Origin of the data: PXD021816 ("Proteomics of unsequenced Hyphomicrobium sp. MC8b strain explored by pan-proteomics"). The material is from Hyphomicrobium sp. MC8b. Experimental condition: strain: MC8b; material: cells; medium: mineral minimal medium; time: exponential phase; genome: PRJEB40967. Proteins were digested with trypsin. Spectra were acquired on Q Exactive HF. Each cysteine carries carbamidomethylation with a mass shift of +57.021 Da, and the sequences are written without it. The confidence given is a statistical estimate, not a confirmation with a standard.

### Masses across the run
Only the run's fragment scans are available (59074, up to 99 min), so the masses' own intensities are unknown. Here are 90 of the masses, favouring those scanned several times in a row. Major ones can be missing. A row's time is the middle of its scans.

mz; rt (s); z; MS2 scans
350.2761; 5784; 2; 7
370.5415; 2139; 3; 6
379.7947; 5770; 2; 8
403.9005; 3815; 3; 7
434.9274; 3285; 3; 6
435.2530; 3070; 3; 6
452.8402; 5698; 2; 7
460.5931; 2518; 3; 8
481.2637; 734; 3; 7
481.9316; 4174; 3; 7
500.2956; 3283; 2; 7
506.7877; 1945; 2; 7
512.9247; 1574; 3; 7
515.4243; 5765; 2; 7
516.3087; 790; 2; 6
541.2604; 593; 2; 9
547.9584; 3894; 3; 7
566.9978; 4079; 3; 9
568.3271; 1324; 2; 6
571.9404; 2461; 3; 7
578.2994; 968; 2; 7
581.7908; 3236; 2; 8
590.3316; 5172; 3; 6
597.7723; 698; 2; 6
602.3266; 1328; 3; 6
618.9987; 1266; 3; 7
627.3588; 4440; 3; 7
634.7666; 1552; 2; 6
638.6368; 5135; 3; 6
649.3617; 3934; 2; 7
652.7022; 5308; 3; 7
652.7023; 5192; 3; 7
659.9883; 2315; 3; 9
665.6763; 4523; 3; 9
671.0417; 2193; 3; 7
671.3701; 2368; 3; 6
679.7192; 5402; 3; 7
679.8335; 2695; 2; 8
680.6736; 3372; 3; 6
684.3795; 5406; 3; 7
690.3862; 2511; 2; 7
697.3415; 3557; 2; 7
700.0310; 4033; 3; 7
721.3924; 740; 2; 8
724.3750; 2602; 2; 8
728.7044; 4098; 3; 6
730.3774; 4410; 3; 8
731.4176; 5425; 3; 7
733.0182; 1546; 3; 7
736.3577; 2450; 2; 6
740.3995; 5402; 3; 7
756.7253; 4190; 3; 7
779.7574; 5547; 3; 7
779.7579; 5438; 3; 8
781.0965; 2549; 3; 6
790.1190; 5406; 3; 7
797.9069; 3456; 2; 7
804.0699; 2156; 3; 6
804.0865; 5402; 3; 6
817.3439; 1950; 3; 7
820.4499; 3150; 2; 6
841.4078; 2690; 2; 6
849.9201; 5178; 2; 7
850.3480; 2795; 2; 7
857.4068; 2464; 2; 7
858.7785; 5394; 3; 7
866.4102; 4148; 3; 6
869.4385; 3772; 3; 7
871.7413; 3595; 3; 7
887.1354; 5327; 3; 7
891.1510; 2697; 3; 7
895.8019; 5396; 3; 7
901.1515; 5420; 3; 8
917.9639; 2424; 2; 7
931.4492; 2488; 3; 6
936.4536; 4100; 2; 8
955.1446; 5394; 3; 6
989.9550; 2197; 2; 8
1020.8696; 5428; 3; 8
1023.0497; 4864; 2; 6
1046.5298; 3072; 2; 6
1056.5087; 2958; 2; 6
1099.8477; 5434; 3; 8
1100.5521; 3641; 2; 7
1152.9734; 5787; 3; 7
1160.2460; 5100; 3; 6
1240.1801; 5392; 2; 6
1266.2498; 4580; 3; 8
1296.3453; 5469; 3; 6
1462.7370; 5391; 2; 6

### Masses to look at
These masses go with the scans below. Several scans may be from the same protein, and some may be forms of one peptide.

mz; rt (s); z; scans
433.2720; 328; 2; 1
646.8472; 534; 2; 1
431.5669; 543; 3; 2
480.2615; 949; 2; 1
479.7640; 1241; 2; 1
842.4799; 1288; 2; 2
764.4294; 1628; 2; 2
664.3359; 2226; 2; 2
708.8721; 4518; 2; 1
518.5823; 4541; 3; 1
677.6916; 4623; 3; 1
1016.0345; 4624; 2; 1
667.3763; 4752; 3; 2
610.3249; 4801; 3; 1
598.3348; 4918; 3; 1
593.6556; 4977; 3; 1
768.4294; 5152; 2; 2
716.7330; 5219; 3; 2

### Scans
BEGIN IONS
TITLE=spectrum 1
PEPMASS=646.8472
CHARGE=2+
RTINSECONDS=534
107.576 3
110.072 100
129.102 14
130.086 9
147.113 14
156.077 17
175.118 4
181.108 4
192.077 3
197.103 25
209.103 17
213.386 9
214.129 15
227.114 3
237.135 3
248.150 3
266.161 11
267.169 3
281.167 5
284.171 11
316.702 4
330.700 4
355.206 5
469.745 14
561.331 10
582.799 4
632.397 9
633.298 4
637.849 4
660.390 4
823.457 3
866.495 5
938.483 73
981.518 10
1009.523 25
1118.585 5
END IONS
Match: GRPLHVYDAHK (0.99)
Protein: Phenylalanine--tRNA ligase beta subunit (pheT, N0AZK7, Hyphomicrobium denitrificans)
Annotated peaks: y1 = 147.113, y2 = 284.171, y3 = 355.206, y5 = 633.298, b2 = 214.129, b5²⁺ = 281.167, b6 = 660.390, b6²⁺ = 330.700, b7 = 823.457, b8 = 938.483, b8²⁺ = 469.745, b9 = 1009.523, y1-H2O = 129.102, y1-NH3 = 130.086, y2-H2O = 266.161, b2-NH3 = 197.103, a6 = 632.397, int(AH-CO) = 181.108, int(AH) = 209.103, int(HV) = 237.135, imm. H = 110.072

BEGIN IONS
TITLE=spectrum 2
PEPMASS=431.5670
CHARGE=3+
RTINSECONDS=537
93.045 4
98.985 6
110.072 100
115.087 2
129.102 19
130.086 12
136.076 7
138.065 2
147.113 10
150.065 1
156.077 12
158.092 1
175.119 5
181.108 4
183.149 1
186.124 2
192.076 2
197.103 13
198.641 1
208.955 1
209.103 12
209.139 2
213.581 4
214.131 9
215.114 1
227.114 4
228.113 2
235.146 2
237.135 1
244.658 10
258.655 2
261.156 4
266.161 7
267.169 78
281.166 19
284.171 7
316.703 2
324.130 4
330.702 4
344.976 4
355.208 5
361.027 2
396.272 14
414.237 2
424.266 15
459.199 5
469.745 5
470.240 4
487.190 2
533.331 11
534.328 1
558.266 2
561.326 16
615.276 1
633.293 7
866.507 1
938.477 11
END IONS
Same neutral mass as scan 1, in a different charge state and at about the same time. Recurring here: scan 1's b5²⁺, b6²⁺, b8, b8²⁺, y1, y2, y3 and y5.
Match: GRPLHVYDAHK (0.99)
Protein: Phenylalanine--tRNA ligase beta subunit (pheT, N0AZK7, Hyphomicrobium denitrificans)
Annotated peaks: y1 = 147.113, y2 = 284.171, y3 = 355.208, y4 = 470.240, y5 = 633.293, b2 = 214.131, b4 = 424.266, b5 = 561.326, b5²⁺ = 281.166, b6²⁺ = 330.702, b8 = 938.477, b8²⁺ = 469.745, y1-H2O = 129.102, y1-NH3 = 130.086, y2-H2O = 266.161, b2-NH3 = 197.103, a4 = 396.272, a5 = 533.331, int(AH-CO) = 181.108, int(AH) = 209.103, int(HV-CO) = 209.139, int(HV) = 237.135, int(DAH) = 324.130, int(YDAH) = 487.190, imm. H = 110.072, imm. Y = 136.076

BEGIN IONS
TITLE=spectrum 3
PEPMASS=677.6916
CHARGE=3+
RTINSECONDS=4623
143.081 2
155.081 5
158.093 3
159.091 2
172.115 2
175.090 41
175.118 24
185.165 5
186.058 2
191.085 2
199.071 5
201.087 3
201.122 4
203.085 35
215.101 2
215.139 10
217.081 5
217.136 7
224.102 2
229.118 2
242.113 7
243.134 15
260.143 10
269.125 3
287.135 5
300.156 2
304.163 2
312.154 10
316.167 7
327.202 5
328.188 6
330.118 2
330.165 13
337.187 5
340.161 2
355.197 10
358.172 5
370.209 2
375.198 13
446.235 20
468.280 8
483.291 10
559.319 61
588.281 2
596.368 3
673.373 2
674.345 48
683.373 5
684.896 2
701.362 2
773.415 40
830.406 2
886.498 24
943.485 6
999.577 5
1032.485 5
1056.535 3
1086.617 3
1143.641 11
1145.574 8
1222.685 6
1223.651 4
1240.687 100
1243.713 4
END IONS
Match: no confident match

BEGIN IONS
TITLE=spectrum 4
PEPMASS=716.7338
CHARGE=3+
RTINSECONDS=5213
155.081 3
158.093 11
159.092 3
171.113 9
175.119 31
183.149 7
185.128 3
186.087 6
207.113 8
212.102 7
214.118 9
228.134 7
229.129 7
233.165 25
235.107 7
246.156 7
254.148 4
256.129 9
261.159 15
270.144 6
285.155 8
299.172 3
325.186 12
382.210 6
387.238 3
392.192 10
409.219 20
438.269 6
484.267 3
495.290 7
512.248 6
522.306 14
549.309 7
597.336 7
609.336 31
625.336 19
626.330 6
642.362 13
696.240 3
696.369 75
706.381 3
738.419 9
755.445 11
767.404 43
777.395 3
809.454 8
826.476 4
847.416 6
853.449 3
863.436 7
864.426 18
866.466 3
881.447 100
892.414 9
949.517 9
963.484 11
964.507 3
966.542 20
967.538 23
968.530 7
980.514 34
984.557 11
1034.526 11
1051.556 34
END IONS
Match: IFGPLNLAGTIAVNASSLYAR (0.99)
Protein: NAD(P) transhydrogenase subunit alpha part 1 (SAMN04488557_0613, A0A1I7MWR2, Hyphomicrobium facile)
Annotated peaks: y1 = 175.119, y2 = 246.156, y3 = 409.219, y4 = 522.306, y5 = 609.336, y6 = 696.369, y7 = 767.404, y8 = 881.447, y9 = 980.514, y10 = 1051.556, b2 = 261.159, b6 = 642.362, b7 = 755.445, b8 = 826.476, b10 = 984.557, y1-NH3 = 158.093, y2-NH3 = 229.129, y3-NH3 = 392.192, y8-H2O = 863.436, y8-NH3 = 864.426, y9-NH3 = 963.484, y10-NH3 = 1034.526, b6-NH3 = 625.336, b7-NH3 = 738.419, b8-NH3 = 809.454, b10-H2O = 966.542, a2 = 233.165, int(GP) = 155.081, int(AV) = 171.113, int(LA) = 185.128, int(NA) = 186.087, int(YA-CO) = 207.113, int(VN) = 214.118, int(LN) = 228.134, int(YA) = 235.107, int(AVN) = 285.155, int(NLA) = 299.172, int(PLN) = 325.186, int(GPLN) = 382.210, int(PLNL) = 438.269, b10-H2O isotope = 967.538

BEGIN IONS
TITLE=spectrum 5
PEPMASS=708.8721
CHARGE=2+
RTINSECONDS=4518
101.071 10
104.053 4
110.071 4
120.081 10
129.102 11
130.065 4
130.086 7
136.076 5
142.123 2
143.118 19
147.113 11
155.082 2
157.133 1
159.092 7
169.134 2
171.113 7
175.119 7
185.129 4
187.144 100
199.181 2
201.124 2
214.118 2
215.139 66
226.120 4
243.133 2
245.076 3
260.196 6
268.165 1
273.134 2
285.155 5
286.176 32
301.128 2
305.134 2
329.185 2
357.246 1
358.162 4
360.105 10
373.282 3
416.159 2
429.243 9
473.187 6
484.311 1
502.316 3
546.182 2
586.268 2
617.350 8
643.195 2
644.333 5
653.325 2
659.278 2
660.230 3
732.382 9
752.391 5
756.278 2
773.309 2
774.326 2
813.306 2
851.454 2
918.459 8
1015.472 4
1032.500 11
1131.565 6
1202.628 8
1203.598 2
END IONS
Match: TLAVNWDDELIK (0.99)
Protein: NAD(P) transhydrogenase subunit alpha part 1 (SAMN04488557_0613, A0A1I7MWR2, Hyphomicrobium facile)
Annotated peaks: y1 = 147.113, y2 = 260.196, y3 = 373.282, y5 = 617.350, y6 = 732.382, y7 = 918.459, y8 = 1032.500, y9 = 1131.565, b2 = 215.139, b3 = 286.176, y1-H2O = 129.102, y1-NH3 = 130.086, y4-H2O = 484.311, y8-NH3 = 1015.472, b3-H2O = 268.165, a2 = 187.144, int(AV-CO) = 143.118, int(LA-CO) = 157.133, int(AV) = 171.113, int(LA) = 185.129, int(VN) = 214.118, int(EL) = 243.133, int(DE) = 245.076, int(NW-CO) = 273.134, int(AVN) = 285.155, int(NW) = 301.128, int(DEL) = 358.162, int(DDE) = 360.105, int(NWD) = 416.159, int(DDEL) = 473.187, int(WDDE) = 546.182, imm. W = 159.092

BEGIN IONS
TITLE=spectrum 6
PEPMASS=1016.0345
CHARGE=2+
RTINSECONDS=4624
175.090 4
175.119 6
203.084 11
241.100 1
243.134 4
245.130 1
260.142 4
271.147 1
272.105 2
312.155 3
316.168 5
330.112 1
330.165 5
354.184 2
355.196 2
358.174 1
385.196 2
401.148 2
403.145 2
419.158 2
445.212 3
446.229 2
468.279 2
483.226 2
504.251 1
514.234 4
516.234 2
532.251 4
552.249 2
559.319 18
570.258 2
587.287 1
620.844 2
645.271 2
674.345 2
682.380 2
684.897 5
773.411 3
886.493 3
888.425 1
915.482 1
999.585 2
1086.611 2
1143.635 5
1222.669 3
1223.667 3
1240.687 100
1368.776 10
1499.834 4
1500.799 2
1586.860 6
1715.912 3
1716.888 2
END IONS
Match: no peptide assigned

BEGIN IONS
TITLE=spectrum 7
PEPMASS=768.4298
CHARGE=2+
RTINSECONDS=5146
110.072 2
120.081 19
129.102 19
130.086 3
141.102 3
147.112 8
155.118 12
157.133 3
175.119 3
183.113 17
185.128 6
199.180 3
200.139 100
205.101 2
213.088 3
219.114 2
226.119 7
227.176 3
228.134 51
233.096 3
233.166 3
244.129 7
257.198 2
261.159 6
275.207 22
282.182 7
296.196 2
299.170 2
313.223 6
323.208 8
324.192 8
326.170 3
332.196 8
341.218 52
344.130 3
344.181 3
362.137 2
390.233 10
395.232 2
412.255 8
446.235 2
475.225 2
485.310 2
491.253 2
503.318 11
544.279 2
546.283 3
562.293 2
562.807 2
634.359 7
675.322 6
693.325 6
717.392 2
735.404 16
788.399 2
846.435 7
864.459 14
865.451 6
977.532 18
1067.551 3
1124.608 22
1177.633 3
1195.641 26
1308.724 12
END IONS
Match: none found

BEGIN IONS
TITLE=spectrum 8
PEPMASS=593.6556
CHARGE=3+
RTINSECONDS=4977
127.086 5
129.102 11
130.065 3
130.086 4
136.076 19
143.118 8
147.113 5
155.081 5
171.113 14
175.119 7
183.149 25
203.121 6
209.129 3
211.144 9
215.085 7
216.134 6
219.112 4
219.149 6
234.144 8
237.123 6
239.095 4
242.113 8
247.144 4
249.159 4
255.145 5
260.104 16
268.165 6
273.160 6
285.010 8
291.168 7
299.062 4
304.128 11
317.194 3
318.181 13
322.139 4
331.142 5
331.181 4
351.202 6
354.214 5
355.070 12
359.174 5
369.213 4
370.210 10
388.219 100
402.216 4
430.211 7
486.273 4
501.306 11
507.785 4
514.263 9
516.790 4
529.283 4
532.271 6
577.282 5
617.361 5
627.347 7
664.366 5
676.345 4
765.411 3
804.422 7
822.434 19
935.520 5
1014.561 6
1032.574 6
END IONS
Match: AGMVAVFAPLGTYIPGSK (0.99)
Protein: Phenylalanine--tRNA ligase beta subunit (pheT, N0AZK7, Hyphomicrobium denitrificans)
Annotated peaks: y1 = 147.113, y2 = 234.144, y3 = 291.168, y4 = 388.219, y5 = 501.306, y6 = 664.366, y7 = 765.411, y8 = 822.434, y9 = 935.520, y10 = 1032.574, y10²⁺ = 516.790, b3 = 260.104, b4 = 359.174, b5 = 430.211, b6 = 529.283, b7 = 676.345, y1-H2O = 129.102, y1-NH3 = 130.086, y2-H2O = 216.134, y4-H2O = 370.210, y8-H2O = 804.422, y10-H2O²⁺ = 507.785, a4 = 331.181, a5 = 402.216, int(PG-CO) = 127.086, int(VA-CO) = 143.118, int(PG) = 155.081, int(VA) = 171.113, int(PL-CO) = 183.149, int(PL) = 211.144, int(FA) = 219.112, int(VF-CO) = 219.149, int(PGS) = 242.113, int(VF) = 247.144, int(PLG) = 268.165, int(GTY-H2O) = 304.128, int(AVF) = 318.181, int(GTY) = 322.139, int(PLGT) = 369.213, imm. Y = 136.076

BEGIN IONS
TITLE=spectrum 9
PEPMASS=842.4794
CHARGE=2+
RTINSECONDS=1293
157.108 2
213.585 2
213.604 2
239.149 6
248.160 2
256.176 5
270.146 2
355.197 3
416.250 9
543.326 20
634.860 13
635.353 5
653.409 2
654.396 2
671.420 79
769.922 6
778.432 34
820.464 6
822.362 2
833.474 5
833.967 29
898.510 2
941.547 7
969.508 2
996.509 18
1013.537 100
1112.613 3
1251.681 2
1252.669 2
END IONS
Match: RLGAQVTATDVRPATK (0.90)
Protein: NAD(P) transhydrogenase subunit alpha part 1 (SAMN04488557_0613, A0A1I7MWR2, Hyphomicrobium facile)
Annotated peaks: y2 = 248.160, y4 = 416.250, y6 = 671.420, b9 = 898.510, b10 = 1013.537, b11 = 1112.613, b12²⁺ = 634.860, y6-H2O = 653.409, y6-NH3 = 654.396, b10-NH3 = 996.509, b12-NH3 = 1251.681, p-H2O²⁺ = 833.474, p-NH3²⁺ = 833.967, int(VR) = 256.176, int(PAT) = 270.146

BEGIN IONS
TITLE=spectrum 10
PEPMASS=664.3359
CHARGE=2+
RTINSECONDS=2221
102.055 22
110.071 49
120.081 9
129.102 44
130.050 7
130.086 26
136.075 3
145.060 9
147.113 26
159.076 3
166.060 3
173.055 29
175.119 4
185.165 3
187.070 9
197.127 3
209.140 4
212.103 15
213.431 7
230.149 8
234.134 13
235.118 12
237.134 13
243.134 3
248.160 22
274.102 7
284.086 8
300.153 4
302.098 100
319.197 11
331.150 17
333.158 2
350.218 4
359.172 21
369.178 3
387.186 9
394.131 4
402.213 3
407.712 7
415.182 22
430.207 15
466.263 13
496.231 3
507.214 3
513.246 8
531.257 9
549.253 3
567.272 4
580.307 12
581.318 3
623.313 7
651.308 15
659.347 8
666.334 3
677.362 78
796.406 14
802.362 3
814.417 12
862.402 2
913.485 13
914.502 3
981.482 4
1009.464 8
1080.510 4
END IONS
Match: DGQ[Deamidated]LVHPNFATK (0.99)
Protein: NAD(P) transhydrogenase subunit alpha part 1 (SAMN04488557_0613, A0A1I7MWR2, Hyphomicrobium facile)
Annotated peaks: y1 = 147.113, y2 = 248.160, y3 = 319.197, y4 = 466.263, y5 = 580.307, y6 = 677.362, y7 = 814.417, y7²⁺ = 407.712, y8 = 913.485, b2 = 173.055, b3 = 302.098, b4 = 415.182, b6 = 651.308, b8 = 862.402, b9 = 1009.464, b10 = 1080.510, y1-H2O = 129.102, y1-NH3 = 130.086, y2-H2O = 230.149, y6-H2O = 659.347, y7-H2O = 796.406, b3-H2O = 284.086, a2 = 145.060, a3 = 274.102, a4 = 387.186, a6 = 623.313, a9 = 981.482, int(GQ[Deamidated]-CO) = 159.076, int(GQ[Deamidated]) = 187.070, int(VH-CO) = 209.140, int(PN) = 212.103, int(HP) = 235.118, int(VH) = 237.134, int(Q[Deamidated]L) = 243.134, int(GQ[Deamidated]L) = 300.153, int(NFA) = 333.158, int(LVH) = 350.218, int(PNF) = 359.172, int(PNFA) = 430.207, int(HPNF) = 496.231, int(PNFAT) = 531.257, imm. H = 110.071, imm. F = 120.081

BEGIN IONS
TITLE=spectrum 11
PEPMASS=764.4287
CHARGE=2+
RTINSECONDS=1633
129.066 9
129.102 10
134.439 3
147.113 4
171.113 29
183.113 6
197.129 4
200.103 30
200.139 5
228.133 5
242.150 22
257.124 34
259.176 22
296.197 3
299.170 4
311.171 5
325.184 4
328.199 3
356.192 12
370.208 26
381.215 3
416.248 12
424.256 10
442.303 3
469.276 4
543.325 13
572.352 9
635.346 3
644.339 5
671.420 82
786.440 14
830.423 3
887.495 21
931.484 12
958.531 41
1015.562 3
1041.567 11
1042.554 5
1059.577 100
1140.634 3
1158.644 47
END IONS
Match: LGAQVTATDVRPATK (0.99)
Protein: NAD(P) transhydrogenase subunit alpha part 1 (SAMN04488557_0613, A0A1I7MWR2, Hyphomicrobium facile)
Annotated peaks: y1 = 147.113, y4 = 416.248, y5 = 572.352, y6 = 671.420, y7 = 786.440, y8 = 887.495, y9 = 958.531, y10 = 1059.577, y11 = 1158.644, b2 = 171.113, b3 = 242.150, b4 = 370.208, b5 = 469.276, y1-H2O = 129.102, y10-H2O = 1041.567, y10-NH3 = 1042.554, y11-H2O = 1140.634, y12-NH3²⁺ = 635.346, int(GA) = 129.066, int(AQ) = 200.103, int(QV-CO) = 200.139, int(QV) = 228.133, int(GAQ) = 257.124, int(AQV) = 299.170, int(GAQV) = 356.192

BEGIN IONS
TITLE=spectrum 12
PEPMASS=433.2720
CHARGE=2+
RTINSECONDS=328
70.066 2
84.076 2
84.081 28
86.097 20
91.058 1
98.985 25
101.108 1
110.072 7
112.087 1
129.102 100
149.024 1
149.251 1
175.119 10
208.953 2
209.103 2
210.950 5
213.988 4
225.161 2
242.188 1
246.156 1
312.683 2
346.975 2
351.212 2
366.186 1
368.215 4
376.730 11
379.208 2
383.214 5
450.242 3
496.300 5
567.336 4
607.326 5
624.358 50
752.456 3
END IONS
Match: LKGAIHAR (0.99)
Protein: Phenylalanine--tRNA ligase beta subunit (pheT, N0AZK7, Hyphomicrobium denitrificans)
Annotated peaks: y1 = 175.119, y2 = 246.156, y3 = 383.214, y4 = 496.300, y5 = 567.336, y6 = 624.358, y6²⁺ = 312.683, y7 = 752.456, y7²⁺ = 376.730, b2 = 242.188, y3-NH3 = 366.186, y6-NH3 = 607.326, y7-NH3²⁺ = 368.215, b2-NH3 = 225.161, int(HA) = 209.103, int(GAIH) = 379.208, imm. K-NH3 = 84.081, imm. L/I = 86.097, imm. K = 101.108, imm. H = 110.072, imm. R-NH3 = 112.087

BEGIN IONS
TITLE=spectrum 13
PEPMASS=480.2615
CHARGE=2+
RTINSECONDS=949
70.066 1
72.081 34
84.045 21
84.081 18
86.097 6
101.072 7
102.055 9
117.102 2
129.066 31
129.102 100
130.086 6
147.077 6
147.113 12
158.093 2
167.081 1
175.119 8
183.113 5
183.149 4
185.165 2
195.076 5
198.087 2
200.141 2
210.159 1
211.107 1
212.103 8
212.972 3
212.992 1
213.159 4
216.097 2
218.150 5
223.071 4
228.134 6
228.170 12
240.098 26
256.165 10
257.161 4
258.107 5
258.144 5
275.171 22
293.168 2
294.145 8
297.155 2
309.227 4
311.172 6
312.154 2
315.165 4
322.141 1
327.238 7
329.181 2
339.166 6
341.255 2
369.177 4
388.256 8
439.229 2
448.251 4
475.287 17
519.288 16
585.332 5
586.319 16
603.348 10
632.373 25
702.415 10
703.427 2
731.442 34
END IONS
Match: EQVQSLGAK (0.99)
Protein: NAD(P) transhydrogenase subunit alpha part 1 (SAMN04488557_0613, A0A1I7MWR2, Hyphomicrobium facile)
Annotated peaks: y1 = 147.113, y2 = 218.150, y3 = 275.171, y4 = 388.256, y5 = 475.287, y6 = 603.348, y7 = 702.415, b2 = 258.107, y1-H2O = 129.102, y1-NH3 = 130.086, y2-H2O = 200.141, y3-H2O = 257.161, y3-NH3 = 258.144, y6-H2O = 585.332, y6-NH3 = 586.319, y6-H2O²⁺ = 293.168, b2-H2O = 240.098, b3-H2O = 339.166, a1 = 102.055, a3 = 329.181, int(VQS-H2O) = 297.155, int(VQS) = 315.165, imm. V = 72.081, imm. E-H2O = 84.045, imm. K-NH3 = 84.081, imm. L/I = 86.097, imm. Q = 101.072

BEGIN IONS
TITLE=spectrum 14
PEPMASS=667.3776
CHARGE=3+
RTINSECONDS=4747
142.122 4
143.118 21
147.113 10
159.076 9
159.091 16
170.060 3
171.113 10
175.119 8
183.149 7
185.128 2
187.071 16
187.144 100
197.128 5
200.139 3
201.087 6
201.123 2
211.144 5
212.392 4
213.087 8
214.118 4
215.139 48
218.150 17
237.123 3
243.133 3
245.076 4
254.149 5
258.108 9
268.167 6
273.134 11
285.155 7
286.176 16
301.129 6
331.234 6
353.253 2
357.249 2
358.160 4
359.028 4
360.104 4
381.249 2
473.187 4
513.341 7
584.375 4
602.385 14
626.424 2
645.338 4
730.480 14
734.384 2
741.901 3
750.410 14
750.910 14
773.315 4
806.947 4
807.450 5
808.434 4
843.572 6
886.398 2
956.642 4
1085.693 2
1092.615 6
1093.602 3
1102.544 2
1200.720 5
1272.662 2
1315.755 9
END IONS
Match: unidentified

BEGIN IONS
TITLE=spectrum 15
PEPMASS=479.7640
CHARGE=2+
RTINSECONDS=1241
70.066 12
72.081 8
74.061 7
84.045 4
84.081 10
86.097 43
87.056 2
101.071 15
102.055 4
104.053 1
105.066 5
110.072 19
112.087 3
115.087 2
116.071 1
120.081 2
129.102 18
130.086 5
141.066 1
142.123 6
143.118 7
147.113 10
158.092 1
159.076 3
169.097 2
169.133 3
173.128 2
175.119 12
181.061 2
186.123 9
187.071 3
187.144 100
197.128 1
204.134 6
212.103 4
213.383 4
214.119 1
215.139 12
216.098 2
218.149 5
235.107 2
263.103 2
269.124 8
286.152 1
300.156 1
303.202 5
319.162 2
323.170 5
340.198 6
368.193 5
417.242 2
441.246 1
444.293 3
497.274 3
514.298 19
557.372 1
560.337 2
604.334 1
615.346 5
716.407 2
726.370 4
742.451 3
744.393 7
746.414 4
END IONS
Match: TIETPNGVK (0.98)
Protein: NAD(P) transhydrogenase subunit alpha part 1 (SAMN04488557_0613, A0A1I7MWR2, Hyphomicrobium facile)
Annotated peaks: y1 = 147.113, y3 = 303.202, y4 = 417.242, y5 = 514.298, y6 = 615.346, y7 = 744.393, b2 = 215.139, y1-H2O = 129.102, y1-NH3 = 130.086, y5-NH3 = 497.274, b2-H2O = 197.128, a1 = 74.061, a2 = 187.144, int(PN) = 212.103, int(PNG) = 269.124, int(PNGV) = 368.193, imm. P = 70.066, imm. V = 72.081, imm. E-H2O = 84.045, imm. K-NH3 = 84.081, imm. L/I = 86.097, imm. N = 87.056, imm. E = 102.055

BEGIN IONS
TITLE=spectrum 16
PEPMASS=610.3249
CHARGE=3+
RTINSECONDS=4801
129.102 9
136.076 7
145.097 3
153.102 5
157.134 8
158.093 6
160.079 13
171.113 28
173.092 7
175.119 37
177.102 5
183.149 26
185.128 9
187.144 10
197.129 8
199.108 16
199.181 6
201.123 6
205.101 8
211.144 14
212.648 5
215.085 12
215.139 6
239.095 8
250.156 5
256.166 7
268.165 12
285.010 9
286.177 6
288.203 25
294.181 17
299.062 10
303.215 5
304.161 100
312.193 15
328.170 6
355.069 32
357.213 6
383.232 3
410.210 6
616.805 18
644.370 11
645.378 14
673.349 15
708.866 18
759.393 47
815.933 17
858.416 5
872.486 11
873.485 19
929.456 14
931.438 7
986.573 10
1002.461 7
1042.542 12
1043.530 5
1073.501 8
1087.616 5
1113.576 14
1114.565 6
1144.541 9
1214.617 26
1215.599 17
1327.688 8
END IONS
Match: TPLTAIAAAAEIMRDER (0.99)
Protein: histidine kinase (HYPDE_41688, N0BIR7, Hyphomicrobium denitrificans)
Annotated peaks: y1 = 175.119, y2 = 304.161, y6²⁺ = 410.210, y11²⁺ = 616.805, y12²⁺ = 673.349, y13²⁺ = 708.866, y14²⁺ = 759.393, y15²⁺ = 815.933, b2 = 199.108, b3 = 312.193, y1-NH3 = 158.093, y7-NH3 = 931.438, y8-NH3 = 1002.461, y9-NH3 = 1073.501, y10-NH3 = 1144.541, y12-H2O = 1327.688, b3-H2O = 294.181, a2 = 171.113, int(TA-CO) = 145.097, int(AI-CO) = 157.134, int(TA) = 173.092, int(PL-CO) = 183.149, int(AI) = 185.128, int(LT-CO) = 187.144, int(LT-H2O) = 197.129, int(PL) = 211.144, int(LT) = 215.139, int(AIA) = 256.166, int(LTA-H2O) = 268.165, int(LTA) = 286.177, int(TAIA) = 357.213, int(PLTA) = 383.232

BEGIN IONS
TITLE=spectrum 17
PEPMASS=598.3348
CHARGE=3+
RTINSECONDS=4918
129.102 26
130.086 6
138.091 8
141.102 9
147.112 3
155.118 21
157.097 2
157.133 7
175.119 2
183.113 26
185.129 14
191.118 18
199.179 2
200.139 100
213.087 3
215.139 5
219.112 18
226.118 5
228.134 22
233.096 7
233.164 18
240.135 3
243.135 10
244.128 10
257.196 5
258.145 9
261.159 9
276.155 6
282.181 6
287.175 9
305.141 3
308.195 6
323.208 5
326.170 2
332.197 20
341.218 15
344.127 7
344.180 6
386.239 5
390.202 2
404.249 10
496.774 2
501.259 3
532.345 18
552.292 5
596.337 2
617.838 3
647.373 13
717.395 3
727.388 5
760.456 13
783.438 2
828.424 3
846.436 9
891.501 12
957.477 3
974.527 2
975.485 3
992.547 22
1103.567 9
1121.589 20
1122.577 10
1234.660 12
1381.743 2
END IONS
Match: unidentified

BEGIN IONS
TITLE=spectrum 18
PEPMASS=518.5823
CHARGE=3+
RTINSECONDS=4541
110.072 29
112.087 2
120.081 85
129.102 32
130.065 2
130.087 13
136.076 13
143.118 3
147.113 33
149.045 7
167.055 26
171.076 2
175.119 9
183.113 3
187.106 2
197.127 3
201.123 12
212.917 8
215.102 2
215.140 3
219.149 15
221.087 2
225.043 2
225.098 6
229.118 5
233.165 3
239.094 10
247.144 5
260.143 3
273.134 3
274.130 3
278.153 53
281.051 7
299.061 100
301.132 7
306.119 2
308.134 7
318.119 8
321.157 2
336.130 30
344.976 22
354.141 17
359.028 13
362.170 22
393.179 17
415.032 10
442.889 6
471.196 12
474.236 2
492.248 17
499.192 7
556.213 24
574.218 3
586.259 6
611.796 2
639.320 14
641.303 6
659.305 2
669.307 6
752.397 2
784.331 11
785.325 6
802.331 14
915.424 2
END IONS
Match: unidentified

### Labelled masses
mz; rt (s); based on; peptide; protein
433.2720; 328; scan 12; LKGAIHAR; pheT
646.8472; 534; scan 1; GRPLHVYDAHK; pheT
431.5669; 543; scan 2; GRPLHVYDAHK; pheT
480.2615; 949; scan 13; EQVQSLGAK; NAD(P) transhydrogenase subunit alpha part 1 (A0A1I7MWR2)
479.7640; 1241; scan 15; TIETPNGVK; NAD(P) transhydrogenase subunit alpha part 1 (A0A1I7MWR2)
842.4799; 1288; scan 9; RLGAQVTATDVRPATK; NAD(P) transhydrogenase subunit alpha part 1 (A0A1I7MWR2)
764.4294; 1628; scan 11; LGAQVTATDVRPATK; NAD(P) transhydrogenase subunit alpha part 1 (A0A1I7MWR2)
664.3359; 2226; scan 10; DGQ[Deamidated]LVHPNFATK; NAD(P) transhydrogenase subunit alpha part 1 (A0A1I7MWR2)
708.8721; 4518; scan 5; TLAVNWDDELIK; NAD(P) transhydrogenase subunit alpha part 1 (A0A1I7MWR2)
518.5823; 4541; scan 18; unlabelled; -
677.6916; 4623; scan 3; unlabelled; -
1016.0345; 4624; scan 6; unlabelled; -
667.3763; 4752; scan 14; unlabelled; -
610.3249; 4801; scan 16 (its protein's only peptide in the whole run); TPLTAIAAAAEIMRDER; histidine kinase (N0BIR7) (rests on one peptide)
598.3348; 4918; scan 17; unlabelled; -
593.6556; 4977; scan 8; AGMVAVFAPLGTYIPGSK; pheT
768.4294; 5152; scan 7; unlabelled; -
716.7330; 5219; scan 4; IFGPLNLAGTIAVNASSLYAR; NAD(P) transhydrogenase subunit alpha part 1 (A0A1I7MWR2)

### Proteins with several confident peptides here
- Scans 1, 2, 8 and 12: 3 peptides of Phenylalanine--tRNA ligase beta subunit (pheT, N0AZK7, Hyphomicrobium denitrificans). These scans cover residues 87-104 and 269-287 of its 810 residues.
- Scans 4, 5, 9, 10, 11, 13 and 15: 7 peptides of NAD(P) transhydrogenase subunit alpha part 1 (SAMN04488557_0613, A0A1I7MWR2, Hyphomicrobium facile). These scans cover residues 187-211, 303-332, 348-359 and 366-377 of its 379 residues.